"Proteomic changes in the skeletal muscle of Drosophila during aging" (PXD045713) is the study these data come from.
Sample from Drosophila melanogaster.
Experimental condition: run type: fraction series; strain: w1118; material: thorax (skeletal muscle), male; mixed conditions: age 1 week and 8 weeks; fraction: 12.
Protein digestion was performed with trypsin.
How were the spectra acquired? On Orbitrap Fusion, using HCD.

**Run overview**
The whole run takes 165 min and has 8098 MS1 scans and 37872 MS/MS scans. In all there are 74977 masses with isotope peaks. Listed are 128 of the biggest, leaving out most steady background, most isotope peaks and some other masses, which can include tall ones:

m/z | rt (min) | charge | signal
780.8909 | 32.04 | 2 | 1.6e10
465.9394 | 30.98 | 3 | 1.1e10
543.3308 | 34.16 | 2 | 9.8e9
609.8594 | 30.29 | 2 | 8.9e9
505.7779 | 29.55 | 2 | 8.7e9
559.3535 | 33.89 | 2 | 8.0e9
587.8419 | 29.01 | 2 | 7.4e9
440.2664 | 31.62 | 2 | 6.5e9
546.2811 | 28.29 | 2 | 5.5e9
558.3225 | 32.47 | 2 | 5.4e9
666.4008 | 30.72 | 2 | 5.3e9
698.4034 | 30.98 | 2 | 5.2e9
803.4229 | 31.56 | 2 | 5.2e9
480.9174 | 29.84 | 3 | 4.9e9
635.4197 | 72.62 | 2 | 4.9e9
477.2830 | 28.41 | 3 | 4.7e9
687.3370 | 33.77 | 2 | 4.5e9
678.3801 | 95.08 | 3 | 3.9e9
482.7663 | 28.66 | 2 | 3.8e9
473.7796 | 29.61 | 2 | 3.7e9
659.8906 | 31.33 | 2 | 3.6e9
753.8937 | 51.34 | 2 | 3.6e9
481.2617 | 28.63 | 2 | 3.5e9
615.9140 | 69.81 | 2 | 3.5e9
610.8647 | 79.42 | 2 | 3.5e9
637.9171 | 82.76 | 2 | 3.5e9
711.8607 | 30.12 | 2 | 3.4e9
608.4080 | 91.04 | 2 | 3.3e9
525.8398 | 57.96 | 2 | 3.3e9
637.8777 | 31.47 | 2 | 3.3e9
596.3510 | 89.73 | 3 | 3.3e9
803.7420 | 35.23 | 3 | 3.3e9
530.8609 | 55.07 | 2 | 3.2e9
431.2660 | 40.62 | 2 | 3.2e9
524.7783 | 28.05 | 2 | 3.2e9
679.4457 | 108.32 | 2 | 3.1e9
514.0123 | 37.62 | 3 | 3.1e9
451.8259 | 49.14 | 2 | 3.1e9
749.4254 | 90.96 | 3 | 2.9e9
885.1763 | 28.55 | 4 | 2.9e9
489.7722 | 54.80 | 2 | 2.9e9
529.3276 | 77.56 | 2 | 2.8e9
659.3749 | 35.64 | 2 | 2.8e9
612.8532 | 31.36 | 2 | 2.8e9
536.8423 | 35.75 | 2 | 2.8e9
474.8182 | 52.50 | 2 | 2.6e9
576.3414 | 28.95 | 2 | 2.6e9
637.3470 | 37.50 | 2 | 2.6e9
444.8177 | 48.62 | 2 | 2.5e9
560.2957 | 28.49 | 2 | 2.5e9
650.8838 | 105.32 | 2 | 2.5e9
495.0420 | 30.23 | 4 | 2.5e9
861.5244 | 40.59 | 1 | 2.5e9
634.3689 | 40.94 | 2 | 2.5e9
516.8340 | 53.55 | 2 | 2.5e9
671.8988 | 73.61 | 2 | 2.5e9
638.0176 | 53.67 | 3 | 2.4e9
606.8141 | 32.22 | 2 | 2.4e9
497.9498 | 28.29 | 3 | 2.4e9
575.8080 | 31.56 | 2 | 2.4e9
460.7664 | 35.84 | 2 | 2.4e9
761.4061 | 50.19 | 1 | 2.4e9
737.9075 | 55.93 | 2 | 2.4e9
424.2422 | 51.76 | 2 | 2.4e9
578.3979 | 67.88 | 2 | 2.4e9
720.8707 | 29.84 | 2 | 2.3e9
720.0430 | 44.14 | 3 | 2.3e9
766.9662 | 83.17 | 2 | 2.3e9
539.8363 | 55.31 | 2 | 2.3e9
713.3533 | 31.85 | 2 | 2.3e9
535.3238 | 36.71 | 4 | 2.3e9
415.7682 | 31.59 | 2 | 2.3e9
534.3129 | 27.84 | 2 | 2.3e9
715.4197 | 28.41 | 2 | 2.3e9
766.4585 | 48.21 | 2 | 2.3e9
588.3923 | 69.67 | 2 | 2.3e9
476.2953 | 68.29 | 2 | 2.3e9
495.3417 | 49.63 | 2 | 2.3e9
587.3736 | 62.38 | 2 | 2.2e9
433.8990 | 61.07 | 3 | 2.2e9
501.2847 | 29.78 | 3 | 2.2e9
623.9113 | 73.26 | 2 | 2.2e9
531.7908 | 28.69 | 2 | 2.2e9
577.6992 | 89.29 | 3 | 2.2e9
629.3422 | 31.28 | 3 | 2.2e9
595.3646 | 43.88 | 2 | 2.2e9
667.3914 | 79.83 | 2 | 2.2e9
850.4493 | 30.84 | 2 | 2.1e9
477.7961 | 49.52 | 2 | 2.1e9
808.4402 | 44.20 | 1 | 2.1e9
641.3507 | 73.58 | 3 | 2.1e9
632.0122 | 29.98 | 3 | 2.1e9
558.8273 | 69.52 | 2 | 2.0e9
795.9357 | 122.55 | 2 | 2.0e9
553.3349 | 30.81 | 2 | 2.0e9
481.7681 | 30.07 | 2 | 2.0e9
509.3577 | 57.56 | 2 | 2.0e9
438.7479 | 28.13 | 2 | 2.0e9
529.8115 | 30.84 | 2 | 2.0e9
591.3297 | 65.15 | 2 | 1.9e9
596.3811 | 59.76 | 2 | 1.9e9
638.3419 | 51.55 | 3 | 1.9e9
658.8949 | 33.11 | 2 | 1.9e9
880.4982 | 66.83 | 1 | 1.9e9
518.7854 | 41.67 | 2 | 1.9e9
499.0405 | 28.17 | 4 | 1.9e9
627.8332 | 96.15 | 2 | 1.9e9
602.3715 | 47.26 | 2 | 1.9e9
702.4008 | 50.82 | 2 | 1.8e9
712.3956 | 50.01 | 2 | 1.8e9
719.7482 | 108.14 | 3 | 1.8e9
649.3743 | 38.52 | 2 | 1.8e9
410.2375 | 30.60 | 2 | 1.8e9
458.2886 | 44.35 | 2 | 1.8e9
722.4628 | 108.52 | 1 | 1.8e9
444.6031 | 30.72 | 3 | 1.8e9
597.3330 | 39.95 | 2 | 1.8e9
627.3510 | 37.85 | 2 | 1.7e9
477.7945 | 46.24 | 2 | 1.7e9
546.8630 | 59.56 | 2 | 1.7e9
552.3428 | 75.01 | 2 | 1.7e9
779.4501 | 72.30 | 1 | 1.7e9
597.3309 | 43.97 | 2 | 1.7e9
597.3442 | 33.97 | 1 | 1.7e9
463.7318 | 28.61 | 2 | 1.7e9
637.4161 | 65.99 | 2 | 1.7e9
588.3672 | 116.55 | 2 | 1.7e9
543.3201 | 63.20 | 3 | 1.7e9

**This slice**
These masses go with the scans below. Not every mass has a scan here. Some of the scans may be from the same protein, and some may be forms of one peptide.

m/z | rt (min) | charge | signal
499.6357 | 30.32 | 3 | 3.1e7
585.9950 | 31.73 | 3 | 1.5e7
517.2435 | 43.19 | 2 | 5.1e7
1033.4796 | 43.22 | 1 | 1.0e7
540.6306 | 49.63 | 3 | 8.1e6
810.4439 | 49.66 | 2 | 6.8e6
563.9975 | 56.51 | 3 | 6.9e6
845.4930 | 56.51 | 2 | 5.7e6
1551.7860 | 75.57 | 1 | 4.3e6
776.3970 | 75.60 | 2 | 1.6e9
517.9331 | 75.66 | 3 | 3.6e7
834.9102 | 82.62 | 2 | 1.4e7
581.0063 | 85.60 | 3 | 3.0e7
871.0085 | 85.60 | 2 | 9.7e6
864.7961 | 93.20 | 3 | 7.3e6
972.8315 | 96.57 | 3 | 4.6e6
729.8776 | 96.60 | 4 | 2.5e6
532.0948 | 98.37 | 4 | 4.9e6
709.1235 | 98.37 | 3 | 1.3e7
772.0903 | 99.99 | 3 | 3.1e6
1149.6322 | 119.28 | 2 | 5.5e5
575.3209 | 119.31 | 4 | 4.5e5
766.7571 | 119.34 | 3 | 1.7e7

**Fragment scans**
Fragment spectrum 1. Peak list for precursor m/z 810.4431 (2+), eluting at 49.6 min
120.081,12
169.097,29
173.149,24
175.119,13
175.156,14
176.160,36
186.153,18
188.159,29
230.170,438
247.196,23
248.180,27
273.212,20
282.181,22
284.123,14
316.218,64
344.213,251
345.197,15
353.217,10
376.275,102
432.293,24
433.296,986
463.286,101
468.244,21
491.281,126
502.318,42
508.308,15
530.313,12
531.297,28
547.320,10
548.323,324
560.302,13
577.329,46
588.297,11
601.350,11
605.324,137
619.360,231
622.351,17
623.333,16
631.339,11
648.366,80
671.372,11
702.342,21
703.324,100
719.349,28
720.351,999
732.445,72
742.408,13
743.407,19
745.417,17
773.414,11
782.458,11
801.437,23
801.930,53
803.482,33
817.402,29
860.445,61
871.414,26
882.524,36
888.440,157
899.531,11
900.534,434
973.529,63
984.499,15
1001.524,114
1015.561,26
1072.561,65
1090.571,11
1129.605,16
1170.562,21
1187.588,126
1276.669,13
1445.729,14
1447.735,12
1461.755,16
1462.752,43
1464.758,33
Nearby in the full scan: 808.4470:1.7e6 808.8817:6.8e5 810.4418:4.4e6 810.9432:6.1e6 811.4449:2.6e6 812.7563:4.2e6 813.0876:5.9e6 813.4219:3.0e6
Call: (tmt)-NFNDPAIADGK(tmt) - 0.99
Marked peaks:
120.081	immonium F
169.097	internal PA
230.170	intact tag
282.181	internal PAI
284.123	internal DPA
316.218	a1
344.213	b1
353.217	internal PAIA
376.275	y1
433.296	y2
463.286	a2
468.244	internal PAIAD
491.281	b2
530.313	y3-H2O
531.297	y3-NH3
548.323	y3
577.329	a3
588.297	b3-NH3
601.350	y4-H2O
605.324	b3
619.360	y4
702.342	b4-H2O
703.324	b4-NH3
720.351	b4
732.445	y5
801.437	prec-H2O^2
801.930	prec-NH3^2
803.482	y6
817.402	b5
860.445	a6
871.414	b6-NH3
882.524	y7-H2O
888.440	b6
900.534	y7
973.529	a7
984.499	b7-NH3
1001.524	b7
1015.561	y8
1072.561	b8
1129.605	y9
1170.562	b9-NH3
1187.588	b9
1276.669	y10

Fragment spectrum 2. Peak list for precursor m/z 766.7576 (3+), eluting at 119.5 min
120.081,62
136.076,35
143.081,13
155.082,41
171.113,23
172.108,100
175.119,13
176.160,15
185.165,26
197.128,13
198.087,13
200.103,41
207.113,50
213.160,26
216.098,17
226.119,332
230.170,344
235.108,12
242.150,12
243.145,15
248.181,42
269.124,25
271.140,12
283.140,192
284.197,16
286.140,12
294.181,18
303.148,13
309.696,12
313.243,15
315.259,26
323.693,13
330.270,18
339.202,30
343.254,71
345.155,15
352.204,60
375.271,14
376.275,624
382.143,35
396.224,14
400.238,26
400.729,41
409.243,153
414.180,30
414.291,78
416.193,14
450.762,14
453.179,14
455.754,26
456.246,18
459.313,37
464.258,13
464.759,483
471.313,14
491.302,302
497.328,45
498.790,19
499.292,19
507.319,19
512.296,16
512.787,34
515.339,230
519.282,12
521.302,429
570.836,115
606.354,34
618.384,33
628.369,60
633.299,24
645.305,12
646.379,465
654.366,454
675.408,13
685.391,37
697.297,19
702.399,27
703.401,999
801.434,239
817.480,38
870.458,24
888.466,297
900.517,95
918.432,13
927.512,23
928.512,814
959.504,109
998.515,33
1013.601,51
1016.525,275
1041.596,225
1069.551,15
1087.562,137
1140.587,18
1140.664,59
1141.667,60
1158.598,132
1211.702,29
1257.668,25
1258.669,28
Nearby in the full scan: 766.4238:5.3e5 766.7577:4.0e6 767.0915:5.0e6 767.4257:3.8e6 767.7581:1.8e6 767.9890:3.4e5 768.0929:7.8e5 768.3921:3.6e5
Call: (tmt)-LATMGPQLVAAGASFYDK(tmt) - 0.99
Marked peaks:
120.081	immonium F
136.076	immonium Y
143.081	internal AA
155.082	internal GP
171.113	internal VA
185.165	internal LV-CO
198.087	internal GAS-H2O
200.103	internal AAG
207.113	internal SF-CO
213.160	internal LV
216.098	internal GAS
226.119	internal PQ
230.170	intact tag
235.108	internal SF
242.150	internal QL
271.140	internal AAGA
283.140	internal GPQ
284.197	internal LVA
315.259	a1
339.202	internal PQL
343.254	b1
376.275	y1
396.224	internal GPQL
414.180	internal MGPQ
414.291	b2
491.302	y2
497.328	b3-H2O
515.339	b3
618.384	a4
628.369	b4-H2O
646.379	b4
654.366	y3
675.408	a5
685.391	b5-H2O
703.401	b5
801.434	y4
870.458	y5-H2O
888.466	y5
900.517	a7
928.512	b7
959.504	y6
998.515	y7-H2O
1013.601	a8
1016.525	y7
1041.596	b8
1069.551	y8-H2O
1087.562	y8
1140.587	y9-H2O
1140.664	b9
1141.667	b9+i
1158.598	y9
1211.702	b10
1257.668	y10
1258.669	y10+i

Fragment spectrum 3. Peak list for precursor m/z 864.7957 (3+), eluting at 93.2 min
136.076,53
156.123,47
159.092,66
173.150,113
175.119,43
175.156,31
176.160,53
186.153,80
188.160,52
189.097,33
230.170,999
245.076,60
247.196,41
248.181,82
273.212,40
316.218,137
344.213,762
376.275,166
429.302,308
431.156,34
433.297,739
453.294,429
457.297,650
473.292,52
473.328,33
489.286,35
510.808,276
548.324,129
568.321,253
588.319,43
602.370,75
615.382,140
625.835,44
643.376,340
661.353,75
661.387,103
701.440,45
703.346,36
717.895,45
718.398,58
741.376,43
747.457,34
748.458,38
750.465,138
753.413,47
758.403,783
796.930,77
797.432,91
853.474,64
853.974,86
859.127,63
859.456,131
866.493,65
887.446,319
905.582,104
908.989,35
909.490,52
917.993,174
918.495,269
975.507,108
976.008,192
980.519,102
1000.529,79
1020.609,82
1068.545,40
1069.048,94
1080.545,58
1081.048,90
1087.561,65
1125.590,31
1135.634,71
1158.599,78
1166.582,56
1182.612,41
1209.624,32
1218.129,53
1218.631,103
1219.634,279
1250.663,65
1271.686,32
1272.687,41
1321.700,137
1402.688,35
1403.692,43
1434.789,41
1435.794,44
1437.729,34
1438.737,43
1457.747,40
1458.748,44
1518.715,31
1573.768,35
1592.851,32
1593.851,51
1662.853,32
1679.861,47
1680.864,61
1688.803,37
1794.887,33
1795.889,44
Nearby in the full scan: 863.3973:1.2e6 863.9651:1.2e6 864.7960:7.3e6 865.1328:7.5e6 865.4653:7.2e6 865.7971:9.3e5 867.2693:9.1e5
Call: (tmt)-NLWDEISAIADDDK(tmt)DGK(tmt) - 0.99
Marked peaks:
159.092	immonium W
230.170	intact tag
245.076	internal DE
316.218	a1
344.213	b1
376.275	y1
429.302	a2
431.156	internal WDE
433.297	y2
453.294	y4^2
457.297	b2
473.292	internal DK(tmt)
510.808	y5^2
548.324	y3
568.321	y6^2
588.319	internal DDK(tmt)
615.382	a3
625.835	y7^2
643.376	b3
661.353	y8^2
703.346	internal DDDK(tmt)
717.895	y9^2
718.398	y9^2+i
741.376	b4-NH3
753.413	y10^2
758.403	b4
796.930	y11^2
797.432	y11^2+i
853.474	y12^2
853.974	y12^2+i
859.127	prec-NH3^3
859.456	a5
887.446	b5
905.582	y4
908.989	y13-H2O^2
909.490	y13-H2O^2+i
917.993	y13^2
918.495	y13^2+i
975.507	y14^2
976.008	y14^2+i
1000.529	b6
1020.609	y5
1068.545	y15^2
1069.048	y15^2+i
1080.545	b15^2
1081.048	b15^2+i
1087.561	b7
1135.634	y6
1158.599	b8
1250.663	y7
1271.686	b9
1272.687	b9+i
1321.700	y8
1434.789	y9
1435.794	y9+i
1457.747	b11
1458.748	b11+i
1592.851	y11
1593.851	y11+i

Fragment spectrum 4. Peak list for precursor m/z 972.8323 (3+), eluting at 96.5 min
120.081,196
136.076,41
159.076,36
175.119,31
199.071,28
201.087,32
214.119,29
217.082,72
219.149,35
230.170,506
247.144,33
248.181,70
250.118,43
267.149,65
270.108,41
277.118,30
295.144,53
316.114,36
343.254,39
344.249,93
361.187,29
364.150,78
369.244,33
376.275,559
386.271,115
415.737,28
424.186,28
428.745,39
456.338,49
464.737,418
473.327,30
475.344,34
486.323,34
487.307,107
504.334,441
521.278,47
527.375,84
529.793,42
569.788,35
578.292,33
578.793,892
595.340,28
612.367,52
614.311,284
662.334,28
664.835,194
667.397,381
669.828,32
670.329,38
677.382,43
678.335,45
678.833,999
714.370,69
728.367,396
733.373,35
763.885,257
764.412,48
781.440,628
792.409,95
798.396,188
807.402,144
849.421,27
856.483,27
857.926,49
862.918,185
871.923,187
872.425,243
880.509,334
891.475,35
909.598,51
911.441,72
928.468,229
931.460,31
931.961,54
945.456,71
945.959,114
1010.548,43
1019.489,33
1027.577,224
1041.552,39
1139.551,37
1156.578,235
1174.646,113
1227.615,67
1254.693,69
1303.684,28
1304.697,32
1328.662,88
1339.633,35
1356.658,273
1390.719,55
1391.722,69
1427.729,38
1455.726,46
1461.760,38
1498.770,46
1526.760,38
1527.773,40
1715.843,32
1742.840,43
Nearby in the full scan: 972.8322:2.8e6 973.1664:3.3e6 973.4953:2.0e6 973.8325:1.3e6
Call: (tmt)-RPENSDIDAEVASEFFVNYQK(tmt) - 0.99
Marked peaks:
120.081	immonium F
136.076	immonium Y
159.076	internal AS
199.071	internal SE-H2O
201.087	internal AE
214.119	internal VN
217.082	internal SE
219.149	internal FV-CO
230.170	intact tag
247.144	internal FV
267.149	internal FF-CO
277.118	internal EF
295.144	internal FF
316.114	internal DAE
361.187	internal FVN
364.150	internal SEF
376.275	y1
386.271	b1
424.186	internal EFF
464.737	b6^2
486.323	y2-H2O
487.307	y2-NH3
504.334	y2
521.278	b7^2
569.788	b8-H2O^2
578.793	b8^2
595.340	b3-NH3
612.367	b3
614.311	b9^2
667.397	y3
669.828	b10-H2O^2
670.329	b10-H2O^2+i
678.833	b10^2
728.367	b11^2
763.885	b12^2
764.412	y4-NH3
781.440	y4
798.396	b13-H2O^2
807.402	b13^2
862.918	b14-H2O^2
871.923	b14^2
872.425	b14^2+i
880.509	y5
911.441	b6-NH3
928.468	b6
945.456	b15^2
945.959	b15^2+i
1010.548	y6-NH3
1027.577	y6
1041.552	b7
1139.551	b8-NH3
1156.578	b8
1174.646	y7
1227.615	b9
1303.684	y8
1304.697	y8+i
1328.662	a10
1339.633	b10-NH3
1356.658	b10
1390.719	y9
1391.722	y9+i
1427.729	a11
1455.726	b11
1461.760	y10
1498.770	a12
1526.760	b12
1527.773	b12+i
1742.840	b14

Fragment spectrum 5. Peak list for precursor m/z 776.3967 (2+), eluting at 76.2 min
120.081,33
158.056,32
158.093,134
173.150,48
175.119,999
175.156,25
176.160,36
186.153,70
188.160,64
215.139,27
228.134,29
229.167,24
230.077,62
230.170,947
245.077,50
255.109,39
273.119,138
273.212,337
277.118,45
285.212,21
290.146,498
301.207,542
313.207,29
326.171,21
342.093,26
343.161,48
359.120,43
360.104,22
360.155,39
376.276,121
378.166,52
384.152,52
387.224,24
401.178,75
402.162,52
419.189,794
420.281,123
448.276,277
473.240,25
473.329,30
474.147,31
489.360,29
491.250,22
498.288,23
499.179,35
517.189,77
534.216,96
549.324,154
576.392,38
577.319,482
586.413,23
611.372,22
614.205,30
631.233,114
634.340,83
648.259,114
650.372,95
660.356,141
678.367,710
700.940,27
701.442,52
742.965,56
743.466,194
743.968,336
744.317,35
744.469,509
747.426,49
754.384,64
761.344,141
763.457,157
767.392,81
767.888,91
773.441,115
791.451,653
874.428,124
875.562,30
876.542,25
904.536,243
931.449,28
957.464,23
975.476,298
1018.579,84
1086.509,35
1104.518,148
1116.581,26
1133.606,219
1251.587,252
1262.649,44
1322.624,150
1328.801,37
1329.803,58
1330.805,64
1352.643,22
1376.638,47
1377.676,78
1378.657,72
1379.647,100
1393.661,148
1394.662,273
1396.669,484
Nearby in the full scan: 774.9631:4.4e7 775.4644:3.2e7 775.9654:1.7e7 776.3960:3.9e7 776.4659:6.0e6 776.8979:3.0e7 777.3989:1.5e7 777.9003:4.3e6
Call: (tmt)-AFETLLNDEDR - 0.99
Marked peaks:
120.081	immonium F
158.093	y1-NH3
175.119	y1
215.139	internal TL
228.134	internal LN
230.077	internal ND
230.170	intact tag
245.077	internal DE
273.119	y2-NH3
273.212	a1
277.118	internal FE
290.146	y2
301.207	b1
342.093	internal DED-H2O
343.161	internal LND
359.120	internal NDE
360.104	internal DED
360.155	internal FET-H2O
378.166	internal FET
401.178	y3-H2O
402.162	y3-NH3
419.189	y3
420.281	a2
448.276	b2
474.147	internal NDED
491.250	internal FETL
517.189	y4-NH3
534.216	y4
549.324	a3
577.319	b3
631.233	y5-NH3
648.259	y5
650.372	a4
660.356	b4-H2O
678.367	b4
744.317	y6-NH3
761.344	y6
763.457	a5
767.392	prec-H2O^2
767.888	prec-NH3^2
773.441	b5-H2O
791.451	b5
874.428	y7
876.542	a6
904.536	b6
957.464	y8-H2O
975.476	y8
1018.579	b7
1086.509	y9-H2O
1104.518	y9
1116.581	b8-NH3
1133.606	b8
1251.587	y10
1262.649	b9
1377.676	b10

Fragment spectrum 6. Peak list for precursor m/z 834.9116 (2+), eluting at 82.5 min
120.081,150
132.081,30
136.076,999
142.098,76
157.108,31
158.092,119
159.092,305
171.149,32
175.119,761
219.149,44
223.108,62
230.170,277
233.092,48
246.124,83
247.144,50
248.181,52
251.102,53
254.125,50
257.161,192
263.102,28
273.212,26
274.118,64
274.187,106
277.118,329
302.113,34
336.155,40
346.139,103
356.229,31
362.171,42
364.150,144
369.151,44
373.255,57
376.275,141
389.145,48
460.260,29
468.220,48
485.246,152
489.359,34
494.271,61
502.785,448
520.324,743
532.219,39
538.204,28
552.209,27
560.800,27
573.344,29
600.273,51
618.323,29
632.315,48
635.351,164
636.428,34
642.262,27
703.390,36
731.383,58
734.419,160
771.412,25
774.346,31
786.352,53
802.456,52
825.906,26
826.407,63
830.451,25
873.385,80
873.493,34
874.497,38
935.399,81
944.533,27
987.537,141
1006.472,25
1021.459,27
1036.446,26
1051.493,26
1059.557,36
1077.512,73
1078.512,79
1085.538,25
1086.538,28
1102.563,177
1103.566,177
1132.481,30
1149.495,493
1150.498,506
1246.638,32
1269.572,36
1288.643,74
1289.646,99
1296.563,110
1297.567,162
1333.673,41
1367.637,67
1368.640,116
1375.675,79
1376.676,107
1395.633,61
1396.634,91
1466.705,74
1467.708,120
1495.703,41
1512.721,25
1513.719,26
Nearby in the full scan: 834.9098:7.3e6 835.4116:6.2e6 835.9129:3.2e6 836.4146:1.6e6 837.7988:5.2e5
Call: (ac)-AYSWDNRVDFVVR - 0.99
Marked peaks:
120.081	immonium F
136.076	immonium Y
157.108	y1-H2O
158.092	y1-NH3
159.092	immonium W
175.119	y1
219.149	internal FV-CO
223.108	internal YS-CO
233.092	internal YS-H2O
246.124	internal SW-CO
247.144	internal FV
251.102	internal YS
257.161	y2-NH3
263.102	internal DF
274.118	internal SW
274.187	y2
277.118	b2
302.113	internal WD
336.155	a3
346.139	b3-H2O
356.229	y3-NH3
362.171	internal VDF
364.150	b3
373.255	y3
389.145	internal SWD
485.246	internal DNRV
494.271	y8-NH3^2
502.785	y8^2
520.324	y4
532.219	b4-H2O
552.209	internal YSWD
618.323	y5-NH3
635.351	y5
734.419	y6
825.906	prec-H2O^2
873.493	y7-NH3
874.497	y7-NH3+i
935.399	b7
987.537	y8-NH3
1102.563	y9-NH3
1103.566	y9-NH3+i
1149.495	b9
1150.498	b9+i
1288.643	y10-NH3
1289.646	y10-NH3+i
1296.563	b10
1297.567	b10+i
1367.637	a11
1375.675	y11-NH3
1376.676	y11-NH3+i
1395.633	b11
1396.634	b11+i

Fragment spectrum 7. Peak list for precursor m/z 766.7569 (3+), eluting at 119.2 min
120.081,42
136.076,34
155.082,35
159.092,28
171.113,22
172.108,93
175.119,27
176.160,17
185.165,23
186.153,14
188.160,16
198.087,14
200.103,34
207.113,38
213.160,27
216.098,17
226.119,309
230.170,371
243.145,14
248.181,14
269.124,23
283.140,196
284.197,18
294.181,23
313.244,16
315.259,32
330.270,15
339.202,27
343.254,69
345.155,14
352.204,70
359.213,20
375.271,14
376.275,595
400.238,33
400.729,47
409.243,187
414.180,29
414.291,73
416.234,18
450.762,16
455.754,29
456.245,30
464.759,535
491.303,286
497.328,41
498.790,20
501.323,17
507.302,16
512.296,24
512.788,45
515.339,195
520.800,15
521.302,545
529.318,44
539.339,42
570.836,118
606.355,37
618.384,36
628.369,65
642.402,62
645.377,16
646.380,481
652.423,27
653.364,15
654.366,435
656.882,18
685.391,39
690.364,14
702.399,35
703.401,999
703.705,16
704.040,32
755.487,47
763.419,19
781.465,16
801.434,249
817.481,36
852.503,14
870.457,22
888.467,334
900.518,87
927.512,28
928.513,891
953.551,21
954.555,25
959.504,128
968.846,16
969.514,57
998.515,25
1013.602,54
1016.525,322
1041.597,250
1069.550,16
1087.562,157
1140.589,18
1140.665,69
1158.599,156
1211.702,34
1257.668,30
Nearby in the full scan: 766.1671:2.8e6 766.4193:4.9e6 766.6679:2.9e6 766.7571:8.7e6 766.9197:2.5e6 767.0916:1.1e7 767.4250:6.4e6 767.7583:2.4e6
Same precursor as scan 2 and at about the same time. Recurring here: that scan's y3, y4, y5, y6, y7, y8, y9 and y10.
Call: (tmt)-LATMGPQLVAAGASFYDK(tmt) - 0.99
Marked peaks:
120.081	immonium F
136.076	immonium Y
155.082	internal GP
171.113	internal VA
185.165	internal LV-CO
198.087	internal GAS-H2O
200.103	internal AAG
213.160	internal LV
216.098	internal GAS
226.119	internal PQ
230.170	intact tag
283.140	internal GPQ
284.197	internal LVA
315.259	a1
339.202	internal PQL
343.254	b1
376.275	y1
414.180	internal MGPQ
414.291	b2
491.303	y2
497.328	b3-H2O
515.339	b3
618.384	a4
628.369	b4-H2O
646.380	b4
654.366	y3
685.391	b5-H2O
703.401	b5
801.434	y4
870.457	y5-H2O
888.467	y5
900.518	a7
928.513	b7
959.504	y6
998.515	y7-H2O
1013.602	a8
1016.525	y7
1041.597	b8
1069.550	y8-H2O
1087.562	y8
1140.589	y9-H2O
1140.665	b9
1158.599	y9
1211.702	b10
1257.668	y10

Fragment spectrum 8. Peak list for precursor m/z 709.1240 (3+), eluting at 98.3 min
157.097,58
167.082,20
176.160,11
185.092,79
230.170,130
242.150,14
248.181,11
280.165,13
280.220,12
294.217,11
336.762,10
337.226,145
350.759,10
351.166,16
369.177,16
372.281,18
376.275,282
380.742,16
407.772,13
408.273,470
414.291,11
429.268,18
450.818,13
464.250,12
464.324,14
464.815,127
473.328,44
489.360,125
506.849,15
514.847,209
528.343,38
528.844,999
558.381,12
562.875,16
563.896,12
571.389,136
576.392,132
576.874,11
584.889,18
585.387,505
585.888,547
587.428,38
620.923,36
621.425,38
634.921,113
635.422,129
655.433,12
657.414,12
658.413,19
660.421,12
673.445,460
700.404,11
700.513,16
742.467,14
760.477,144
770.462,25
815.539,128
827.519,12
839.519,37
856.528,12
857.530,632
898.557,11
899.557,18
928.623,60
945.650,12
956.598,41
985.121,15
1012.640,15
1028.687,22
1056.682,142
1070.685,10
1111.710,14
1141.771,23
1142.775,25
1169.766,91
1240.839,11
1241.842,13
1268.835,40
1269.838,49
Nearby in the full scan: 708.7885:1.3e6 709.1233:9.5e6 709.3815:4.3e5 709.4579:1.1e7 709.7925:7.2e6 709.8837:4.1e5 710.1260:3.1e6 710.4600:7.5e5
Call: (tmt)-K(tmt)LDIQLVPSPSIK(tmt) - 0.99
Marked peaks:
157.097	internal PS-CO
167.082	internal PS-H2O
185.092	internal PS
230.170	intact tag
242.150	internal IQ
294.217	b1^2
337.226	y4^2
350.759	b2^2
369.177	internal PSPS
376.275	y1
380.742	y5^2
408.273	b3^2
429.268	y6^2
464.815	b4^2
489.360	y2
528.844	b5^2
558.381	y3-H2O
576.392	y3
576.874	b6-NH3^2
585.387	b6^2
585.888	b6^2+i
587.428	b1
634.921	b7^2
635.422	b7^2+i
655.433	y4-H2O
673.445	y4
700.513	b2
742.467	y5-H2O
760.477	y5
815.539	b3
839.519	y6-H2O
857.530	y6
928.623	b4
956.598	y7
1028.687	a5
1056.682	b5
1141.771	a6
1142.775	a6+i
1169.766	b6
1240.839	a7
1241.842	a7+i
1268.835	b7
1269.838	b7+i

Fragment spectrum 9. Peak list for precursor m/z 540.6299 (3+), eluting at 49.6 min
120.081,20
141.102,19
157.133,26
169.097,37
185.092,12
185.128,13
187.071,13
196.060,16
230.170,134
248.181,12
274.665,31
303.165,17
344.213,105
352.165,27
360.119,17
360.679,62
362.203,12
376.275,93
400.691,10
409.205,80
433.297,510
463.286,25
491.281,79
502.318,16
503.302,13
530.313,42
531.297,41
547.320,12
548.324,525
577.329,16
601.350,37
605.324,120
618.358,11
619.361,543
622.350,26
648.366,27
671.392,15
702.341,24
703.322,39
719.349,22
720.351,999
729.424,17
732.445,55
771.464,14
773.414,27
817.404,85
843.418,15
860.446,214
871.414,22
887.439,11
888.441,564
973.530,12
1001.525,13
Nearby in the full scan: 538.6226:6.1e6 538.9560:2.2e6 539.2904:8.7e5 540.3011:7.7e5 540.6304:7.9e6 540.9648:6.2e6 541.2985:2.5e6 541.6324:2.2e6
Same neutral mass as scan 1, at another charge and at about the same time. The peaks in common include scan 1's b5, b6, b7, y1, y2, y3, y4 and y5.
Call: (tmt)-NFNDPAIADGK(tmt) - 0.99
Marked peaks:
120.081	immonium F
141.102	internal PA-CO
157.133	internal AI-CO
169.097	internal PA
185.128	internal AI
187.071	internal AD
230.170	intact tag
274.665	y3^2
344.213	b1
376.275	y1
433.297	y2
463.286	a2
491.281	b2
530.313	y3-H2O
531.297	y3-NH3
548.324	y3
577.329	a3
601.350	y4-H2O
605.324	b3
619.361	y4
702.341	b4-H2O
703.322	b4-NH3
720.351	b4
732.445	y5
817.404	b5
860.446	a6
871.414	b6-NH3
888.441	b6
973.530	a7
1001.525	b7

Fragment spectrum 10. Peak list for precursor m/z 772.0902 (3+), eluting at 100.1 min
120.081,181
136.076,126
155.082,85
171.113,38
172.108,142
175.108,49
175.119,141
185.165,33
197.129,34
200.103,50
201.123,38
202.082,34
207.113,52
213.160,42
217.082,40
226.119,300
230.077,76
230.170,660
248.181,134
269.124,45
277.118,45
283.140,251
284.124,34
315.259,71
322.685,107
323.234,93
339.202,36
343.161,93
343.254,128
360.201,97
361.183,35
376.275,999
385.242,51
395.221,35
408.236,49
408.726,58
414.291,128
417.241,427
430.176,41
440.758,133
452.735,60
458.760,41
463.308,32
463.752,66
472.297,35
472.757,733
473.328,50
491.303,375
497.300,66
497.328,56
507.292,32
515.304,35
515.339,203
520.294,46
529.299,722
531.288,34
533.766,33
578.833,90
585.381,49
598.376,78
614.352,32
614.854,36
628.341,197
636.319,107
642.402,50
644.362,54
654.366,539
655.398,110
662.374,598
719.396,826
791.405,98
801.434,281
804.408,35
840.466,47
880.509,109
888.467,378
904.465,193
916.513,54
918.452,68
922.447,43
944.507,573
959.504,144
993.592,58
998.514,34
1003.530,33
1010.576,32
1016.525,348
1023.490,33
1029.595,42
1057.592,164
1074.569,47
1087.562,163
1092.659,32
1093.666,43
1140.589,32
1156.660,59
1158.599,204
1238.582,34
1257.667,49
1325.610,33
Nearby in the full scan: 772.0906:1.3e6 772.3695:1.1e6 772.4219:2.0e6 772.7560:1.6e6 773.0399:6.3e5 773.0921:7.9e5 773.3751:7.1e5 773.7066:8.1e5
Compared with scan 2, the neutral mass is about 16.00 Da heavier. The peaks in common include that scan's y3, y4, y5, y6, y7, y8, y9 and y10. Moved by the same mass: that scan's b4 to 662.374, b5 to 719.396, b7 to 944.507, b8 to 1057.592, b9 to 1156.660.
Call: (tmt)-LATM(ox)GPQLVAAGASFYDK(tmt) - 0.99
Marked peaks:
120.081	immonium F
136.076	immonium Y
155.082	internal GP
171.113	internal VA
185.165	internal LV-CO
200.103	internal AAG
213.160	internal LV
226.119	internal PQ
230.170	intact tag
283.140	internal GPQ
315.259	a1
339.202	internal PQL
343.254	b1
376.275	y1
414.291	b2
430.176	internal M(ox)GPQ
491.303	y2
497.328	b3-H2O
515.339	b3
598.376	b4-CH4SO
644.362	b4-H2O
654.366	y3
655.398	b5-CH4SO
662.374	b4
719.396	b5
801.434	y4
880.509	b7-CH4SO
888.467	y5
916.513	a7
944.507	b7
959.504	y6
993.592	b8-CH4SO
998.514	y7-H2O
1016.525	y7
1029.595	a8
1057.592	b8
1087.562	y8
1092.659	b9-CH4SO
1093.666	b9-CH4SO+i
1140.589	y9-H2O
1156.660	b9
1158.599	y9
1257.667	y10

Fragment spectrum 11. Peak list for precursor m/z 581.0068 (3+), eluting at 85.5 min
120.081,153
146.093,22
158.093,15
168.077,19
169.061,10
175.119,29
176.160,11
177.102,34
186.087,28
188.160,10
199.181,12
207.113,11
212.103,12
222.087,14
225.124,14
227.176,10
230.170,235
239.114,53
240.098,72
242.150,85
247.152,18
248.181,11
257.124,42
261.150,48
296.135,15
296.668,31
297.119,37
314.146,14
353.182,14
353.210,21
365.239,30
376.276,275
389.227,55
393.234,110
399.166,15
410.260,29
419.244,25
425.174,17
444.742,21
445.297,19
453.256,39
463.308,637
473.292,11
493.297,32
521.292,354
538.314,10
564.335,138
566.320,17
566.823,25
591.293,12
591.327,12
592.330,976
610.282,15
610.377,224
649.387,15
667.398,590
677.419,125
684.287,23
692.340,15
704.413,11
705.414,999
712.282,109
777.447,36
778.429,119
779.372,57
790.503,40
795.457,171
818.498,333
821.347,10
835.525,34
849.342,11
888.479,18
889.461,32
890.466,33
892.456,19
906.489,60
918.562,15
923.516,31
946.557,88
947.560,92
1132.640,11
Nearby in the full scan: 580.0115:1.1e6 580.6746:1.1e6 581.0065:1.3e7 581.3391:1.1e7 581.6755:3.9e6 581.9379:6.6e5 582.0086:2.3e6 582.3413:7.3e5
Call: (tmt)-YQALLQQGFSK(tmt) - 0.99
Marked peaks:
120.081	immonium F
158.093	internal QG-CO
186.087	internal QG
199.181	internal LL-CO
227.176	internal LL
230.170	intact tag
242.150	internal LQ
257.124	internal QQ
314.146	internal QQG
365.239	a1
376.276	y1
389.227	y5-H2O^2
393.234	b1
445.297	y2-H2O
453.256	y6-H2O^2
463.308	y2
493.297	a2
521.292	b2
564.335	a3
592.330	b3
610.377	y3
649.387	y4-H2O
667.398	y4
677.419	a4
705.414	b4
777.447	y5-H2O
778.429	y5-NH3
790.503	a5
795.457	y5
818.498	b5
906.489	y6-NH3
918.562	a6
923.516	y6
946.557	b6
947.560	b6+i

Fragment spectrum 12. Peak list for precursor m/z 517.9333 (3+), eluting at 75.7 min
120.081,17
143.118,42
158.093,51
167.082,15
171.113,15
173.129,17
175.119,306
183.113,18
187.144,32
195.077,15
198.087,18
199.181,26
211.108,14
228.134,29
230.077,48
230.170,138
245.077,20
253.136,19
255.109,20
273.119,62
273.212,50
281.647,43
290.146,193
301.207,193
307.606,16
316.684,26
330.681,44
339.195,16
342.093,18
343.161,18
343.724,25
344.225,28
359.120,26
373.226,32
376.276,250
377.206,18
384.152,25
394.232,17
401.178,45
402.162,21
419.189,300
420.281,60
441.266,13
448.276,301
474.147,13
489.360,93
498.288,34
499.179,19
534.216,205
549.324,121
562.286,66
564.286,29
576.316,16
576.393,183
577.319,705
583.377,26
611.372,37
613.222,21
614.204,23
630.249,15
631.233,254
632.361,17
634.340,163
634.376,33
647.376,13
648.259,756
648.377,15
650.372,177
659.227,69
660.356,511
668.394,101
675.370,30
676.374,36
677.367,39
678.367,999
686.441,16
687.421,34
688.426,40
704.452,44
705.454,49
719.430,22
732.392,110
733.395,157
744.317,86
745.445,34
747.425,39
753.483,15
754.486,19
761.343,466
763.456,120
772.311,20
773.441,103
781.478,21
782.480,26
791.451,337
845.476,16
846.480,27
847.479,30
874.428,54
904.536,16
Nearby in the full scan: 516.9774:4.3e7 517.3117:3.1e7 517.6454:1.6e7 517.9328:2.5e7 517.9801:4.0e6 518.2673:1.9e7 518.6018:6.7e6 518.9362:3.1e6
Same neutral mass as scan 5, at another charge and at about the same time. The peaks in common include that scan's b6, y1, y2, y3, y4, y5, y6 and y7.
Call: (tmt)-AFETLLNDEDR - 0.99
Marked peaks:
120.081	immonium F
158.093	y1-NH3
175.119	y1
228.134	internal LN
230.077	internal ND
230.170	intact tag
245.077	internal DE
273.119	y2-NH3
273.212	a1
290.146	y2
301.207	b1
343.161	internal LND
359.120	internal NDE
401.178	y3-H2O
402.162	y3-NH3
419.189	y3
420.281	a2
448.276	b2
474.147	internal NDED
534.216	y4
549.324	a3
577.319	b3
630.249	y5-H2O
631.233	y5-NH3
648.259	y5
650.372	a4
660.356	b4-H2O
678.367	b4
744.317	y6-NH3
761.343	y6
763.456	a5
773.441	b5-H2O
791.451	b5
874.428	y7
904.536	b6
Further peaks fit a co-eluting peptide: (tmt)-M(ox)QGLGLQSLK(tmt) (3+, m/z 516.98): y1 376.276, y2 489.360, b3 562.286, y3 576.393, b4 675.370, y4 704.452, b5 732.392, b6 845.476

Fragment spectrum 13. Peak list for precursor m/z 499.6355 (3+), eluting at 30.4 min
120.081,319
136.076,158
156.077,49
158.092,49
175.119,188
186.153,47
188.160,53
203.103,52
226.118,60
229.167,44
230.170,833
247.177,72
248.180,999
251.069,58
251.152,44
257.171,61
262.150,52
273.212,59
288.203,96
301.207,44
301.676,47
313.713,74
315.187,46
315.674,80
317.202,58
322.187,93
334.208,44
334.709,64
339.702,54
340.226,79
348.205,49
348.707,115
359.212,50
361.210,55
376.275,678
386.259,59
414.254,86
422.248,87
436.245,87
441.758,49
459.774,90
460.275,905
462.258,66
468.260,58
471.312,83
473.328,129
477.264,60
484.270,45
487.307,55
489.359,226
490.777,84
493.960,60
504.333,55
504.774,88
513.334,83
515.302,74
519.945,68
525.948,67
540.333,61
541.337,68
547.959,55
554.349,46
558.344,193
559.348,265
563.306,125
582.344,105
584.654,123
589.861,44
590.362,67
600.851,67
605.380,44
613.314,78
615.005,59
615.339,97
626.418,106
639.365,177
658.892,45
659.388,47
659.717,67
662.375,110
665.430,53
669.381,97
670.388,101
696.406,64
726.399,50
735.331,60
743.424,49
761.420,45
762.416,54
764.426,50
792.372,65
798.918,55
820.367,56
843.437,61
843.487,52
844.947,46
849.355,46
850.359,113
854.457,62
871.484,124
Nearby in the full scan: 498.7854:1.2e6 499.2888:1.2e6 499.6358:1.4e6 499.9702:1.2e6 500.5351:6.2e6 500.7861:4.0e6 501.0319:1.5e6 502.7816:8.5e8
Call: (tmt)-RDELQHIK(tmt) - 0.98
Marked peaks:
230.170	intact tag
251.152	b2^2
313.713	y3^2
315.674	b3^2
376.275	y1
436.245	b5^2
484.270	b2-NH3
489.359	y2
493.960	prec-NH3^3
504.774	b6^2
613.314	b3-NH3
626.418	y3
726.399	b4-NH3
743.424	b4
843.487	a5
854.457	b5-NH3
871.484	b5

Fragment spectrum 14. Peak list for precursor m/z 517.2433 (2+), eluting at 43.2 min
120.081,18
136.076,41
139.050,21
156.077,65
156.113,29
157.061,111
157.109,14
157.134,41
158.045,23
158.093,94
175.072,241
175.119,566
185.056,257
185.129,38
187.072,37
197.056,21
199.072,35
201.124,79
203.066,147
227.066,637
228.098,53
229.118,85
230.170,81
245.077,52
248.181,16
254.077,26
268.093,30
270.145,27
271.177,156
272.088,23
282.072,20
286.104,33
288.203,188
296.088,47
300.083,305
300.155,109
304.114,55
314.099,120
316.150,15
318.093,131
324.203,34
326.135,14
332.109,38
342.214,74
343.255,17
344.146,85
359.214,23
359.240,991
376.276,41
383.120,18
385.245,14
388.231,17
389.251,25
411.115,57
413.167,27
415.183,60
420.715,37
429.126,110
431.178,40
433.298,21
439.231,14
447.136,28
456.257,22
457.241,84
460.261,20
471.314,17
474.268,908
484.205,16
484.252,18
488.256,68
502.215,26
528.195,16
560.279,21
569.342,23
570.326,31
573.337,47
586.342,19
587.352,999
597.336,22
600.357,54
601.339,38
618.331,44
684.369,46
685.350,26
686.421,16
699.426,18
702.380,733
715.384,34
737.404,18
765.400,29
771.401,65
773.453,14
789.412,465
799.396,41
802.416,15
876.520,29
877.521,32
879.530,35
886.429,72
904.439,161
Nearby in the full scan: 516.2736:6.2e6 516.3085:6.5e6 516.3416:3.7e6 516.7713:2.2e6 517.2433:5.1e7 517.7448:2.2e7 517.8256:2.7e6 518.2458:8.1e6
Call: (ac)-SDSDLDALR - 0.99
Marked peaks:
157.109	y1-H2O
157.134	internal AL-CO
158.093	y1-NH3
175.072	internal DS-CO
175.119	y1
185.056	internal DS-H2O
185.129	internal AL
187.072	internal DA
201.124	internal DL-CO
203.066	internal DS
227.066	b2-H2O
229.118	internal DL
245.077	b2
271.177	y2-NH3
288.203	y2
300.083	internal DSD-H2O
300.155	internal LDA
304.114	a3
314.099	b3-H2O
316.150	internal SDL
318.093	internal DSD
332.109	b3
342.214	y3-NH3
344.146	internal DLD
359.240	y3
415.183	internal DLDA
429.126	b4-H2O
431.178	internal DSDL
447.136	b4
456.257	y4-H2O
457.241	y4-NH3
474.268	y4
569.342	y5-H2O
570.326	y5-NH3
587.352	y5
684.369	y6-H2O
685.350	y6-NH3
702.380	y6
771.401	y7-H2O
789.412	y7
886.429	y8-H2O
904.439	y8

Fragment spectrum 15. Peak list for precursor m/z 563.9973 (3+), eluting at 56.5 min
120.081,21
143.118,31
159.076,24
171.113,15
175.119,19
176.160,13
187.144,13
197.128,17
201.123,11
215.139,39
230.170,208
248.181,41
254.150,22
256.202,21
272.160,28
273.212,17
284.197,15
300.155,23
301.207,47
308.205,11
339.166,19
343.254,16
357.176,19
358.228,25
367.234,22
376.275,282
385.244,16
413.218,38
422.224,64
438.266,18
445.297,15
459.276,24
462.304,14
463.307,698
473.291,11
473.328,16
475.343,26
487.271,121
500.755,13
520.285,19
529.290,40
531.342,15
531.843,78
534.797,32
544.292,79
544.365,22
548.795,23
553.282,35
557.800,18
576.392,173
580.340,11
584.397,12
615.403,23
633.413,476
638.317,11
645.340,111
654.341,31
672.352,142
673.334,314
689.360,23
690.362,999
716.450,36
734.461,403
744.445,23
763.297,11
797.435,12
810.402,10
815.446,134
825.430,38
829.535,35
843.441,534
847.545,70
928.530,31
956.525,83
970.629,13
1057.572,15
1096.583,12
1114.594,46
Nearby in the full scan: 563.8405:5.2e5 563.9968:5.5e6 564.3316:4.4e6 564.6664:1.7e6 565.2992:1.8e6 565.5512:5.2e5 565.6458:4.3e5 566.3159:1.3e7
Call: (ac)-AGEGEK(tmt)LTGLSK(tmt) - 0.99
Marked peaks:
143.118	internal GL-CO
159.076	internal TG
171.113	internal GL
187.144	internal LT-CO
197.128	internal LT-H2O
201.123	internal LS
215.139	internal LT
230.170	intact tag
254.150	internal LTG-H2O
272.160	internal LTG
308.205	y4-H2O^2
376.275	y1
385.244	internal LTGL
413.218	b6-H2O^2
422.224	b6^2
445.297	y2-H2O
463.307	y2
520.285	b8-H2O^2
529.290	b8^2
548.795	b9-H2O^2
557.800	b9^2
576.392	y3
615.403	y4-H2O
633.413	y4
716.450	y5-H2O
734.461	y5
815.446	a6
825.430	b6-H2O
829.535	y6-H2O
843.441	b6
847.545	y6
928.530	a7
956.525	b7
1057.572	b8
1096.583	b9-H2O
1114.594	b9

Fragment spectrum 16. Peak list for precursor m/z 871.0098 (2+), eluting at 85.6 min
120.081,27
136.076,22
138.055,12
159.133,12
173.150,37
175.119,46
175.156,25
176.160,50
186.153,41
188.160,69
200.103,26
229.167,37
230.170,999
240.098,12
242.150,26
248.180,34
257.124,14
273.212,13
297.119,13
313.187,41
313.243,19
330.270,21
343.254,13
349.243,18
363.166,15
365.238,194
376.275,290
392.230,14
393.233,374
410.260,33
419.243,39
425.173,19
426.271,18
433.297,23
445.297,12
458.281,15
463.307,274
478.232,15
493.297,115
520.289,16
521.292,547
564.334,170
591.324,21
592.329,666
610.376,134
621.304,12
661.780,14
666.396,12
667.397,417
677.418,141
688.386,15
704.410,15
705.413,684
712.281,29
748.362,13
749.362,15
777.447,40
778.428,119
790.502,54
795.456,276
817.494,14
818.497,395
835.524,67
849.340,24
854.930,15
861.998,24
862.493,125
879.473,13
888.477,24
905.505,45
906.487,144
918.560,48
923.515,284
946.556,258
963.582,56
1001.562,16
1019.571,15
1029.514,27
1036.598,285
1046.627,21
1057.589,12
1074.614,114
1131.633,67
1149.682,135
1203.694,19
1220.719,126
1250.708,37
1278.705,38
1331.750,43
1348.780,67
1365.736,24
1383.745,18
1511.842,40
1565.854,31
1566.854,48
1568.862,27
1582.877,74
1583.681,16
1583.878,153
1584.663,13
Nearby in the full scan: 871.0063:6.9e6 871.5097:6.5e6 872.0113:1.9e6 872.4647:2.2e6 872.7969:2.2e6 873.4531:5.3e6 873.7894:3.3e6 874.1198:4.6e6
The same neutral mass as scan 11, in a different charge state and at about the same time. Shared peaks include scan 11's b5, b6, y1, y2, y3, y4, y5 and y6.
Call: (tmt)-YQALLQQGFSK(tmt) - 0.99
Marked peaks:
120.081	immonium F
136.076	immonium Y
200.103	internal QA
230.170	intact tag
242.150	internal LQ
257.124	internal QQ
313.187	internal QAL
365.238	a1
376.275	y1
393.233	b1
426.271	internal QALL
445.297	y2-H2O
463.307	y2
493.297	a2
521.292	b2
564.334	a3
592.329	b3
610.376	y3
667.397	y4
677.418	a4
688.386	b4-NH3
705.413	b4
777.447	y5-H2O
778.428	y5-NH3
790.502	a5
795.456	y5
818.497	b5
861.998	prec-H2O^2
862.493	prec-NH3^2
905.505	y6-H2O
906.487	y6-NH3
918.560	a6
923.515	y6
946.556	b6
1019.571	y7-NH3
1036.598	y7
1057.589	b7-NH3
1074.614	b7
1131.633	b8
1149.682	y8
1203.694	y9-NH3
1220.719	y9
1250.708	a9
1278.705	b9
1331.750	y10-NH3
1348.780	y10
1365.736	b10

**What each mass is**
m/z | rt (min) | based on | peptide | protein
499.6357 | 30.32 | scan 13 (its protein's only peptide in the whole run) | (tmt)-RDELQHIK(tmt) | IP16893p (A1A6X2) (rests on one peptide)
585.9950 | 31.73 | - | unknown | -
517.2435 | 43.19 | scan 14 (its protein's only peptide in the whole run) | (ac)-SDSDLDALR | PDCD-5 (rests on one peptide)
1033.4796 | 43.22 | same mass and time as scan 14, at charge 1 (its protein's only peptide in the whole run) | (ac)-SDSDLDALR | PDCD-5 (rests on one peptide)
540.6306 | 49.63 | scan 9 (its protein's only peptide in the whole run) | (tmt)-NFNDPAIADGK(tmt) | Fim-RD (rests on one peptide)
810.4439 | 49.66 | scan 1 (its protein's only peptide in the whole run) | (tmt)-NFNDPAIADGK(tmt) | Fim-RD (rests on one peptide)
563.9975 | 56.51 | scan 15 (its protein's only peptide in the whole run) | (ac)-AGEGEK(tmt)LTGLSK(tmt) | Neb-cGP (rests on one peptide)
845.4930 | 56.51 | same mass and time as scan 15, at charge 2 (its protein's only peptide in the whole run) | (ac)-AGEGEK(tmt)LTGLSK(tmt) | Neb-cGP (rests on one peptide)
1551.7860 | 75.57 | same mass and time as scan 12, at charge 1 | (tmt)-AFETLLNDEDR | Scp1
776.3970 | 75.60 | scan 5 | (tmt)-AFETLLNDEDR | Scp1
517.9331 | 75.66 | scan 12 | (tmt)-AFETLLNDEDR | Scp1
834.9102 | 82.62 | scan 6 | (ac)-AYSWDNRVDFVVR | Scp1
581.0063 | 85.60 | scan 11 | (tmt)-YQALLQQGFSK(tmt) | c12.2
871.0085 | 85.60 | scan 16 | (tmt)-YQALLQQGFSK(tmt) | c12.2
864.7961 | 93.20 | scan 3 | (tmt)-NLWDEISAIADDDK(tmt)DGK(tmt) | Scp1
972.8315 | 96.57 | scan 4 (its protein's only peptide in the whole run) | (tmt)-RPENSDIDAEVASEFFVNYQK(tmt) | Uncharacterized protein, isoform B (A0A0B4LET0) (rests on one peptide)
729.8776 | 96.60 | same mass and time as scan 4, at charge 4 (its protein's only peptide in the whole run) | (tmt)-RPENSDIDAEVASEFFVNYQK(tmt) | Uncharacterized protein, isoform B (A0A0B4LET0) (rests on one peptide)
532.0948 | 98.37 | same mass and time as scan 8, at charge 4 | (tmt)-K(tmt)LDIQLVPSPSIK(tmt) | c12.2
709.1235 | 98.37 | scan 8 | (tmt)-K(tmt)LDIQLVPSPSIK(tmt) | c12.2
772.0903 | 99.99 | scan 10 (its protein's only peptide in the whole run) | (tmt)-LATM(ox)GPQLVAAGASFYDK(tmt) | RH47216p (A1Z9W2) (rests on one peptide)
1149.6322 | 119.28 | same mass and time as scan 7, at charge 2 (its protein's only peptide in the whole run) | (tmt)-LATMGPQLVAAGASFYDK(tmt) | RH47216p (A1Z9W2) (rests on one peptide)
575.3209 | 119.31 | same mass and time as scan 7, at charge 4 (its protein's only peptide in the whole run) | (tmt)-LATMGPQLVAAGASFYDK(tmt) | RH47216p (A1Z9W2) (rests on one peptide)
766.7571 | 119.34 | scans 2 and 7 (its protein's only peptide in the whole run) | (tmt)-LATMGPQLVAAGASFYDK(tmt) | RH47216p (A1Z9W2) (rests on one peptide)

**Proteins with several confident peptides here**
- Scans 3, 5, 6 and 12: 3 peptides of GH15296p (Scp1, Q8MSI2). These scans cover residues 2-14, 60-76 and 145-155 of its 189 residues.
- Scans 8, 11 and 16: 2 peptides of von Willebrand factor A domain-containing protein 8 (c12.2, M9PHH0). These scans cover residues 367-379 and 543-553 of its 1403 residues.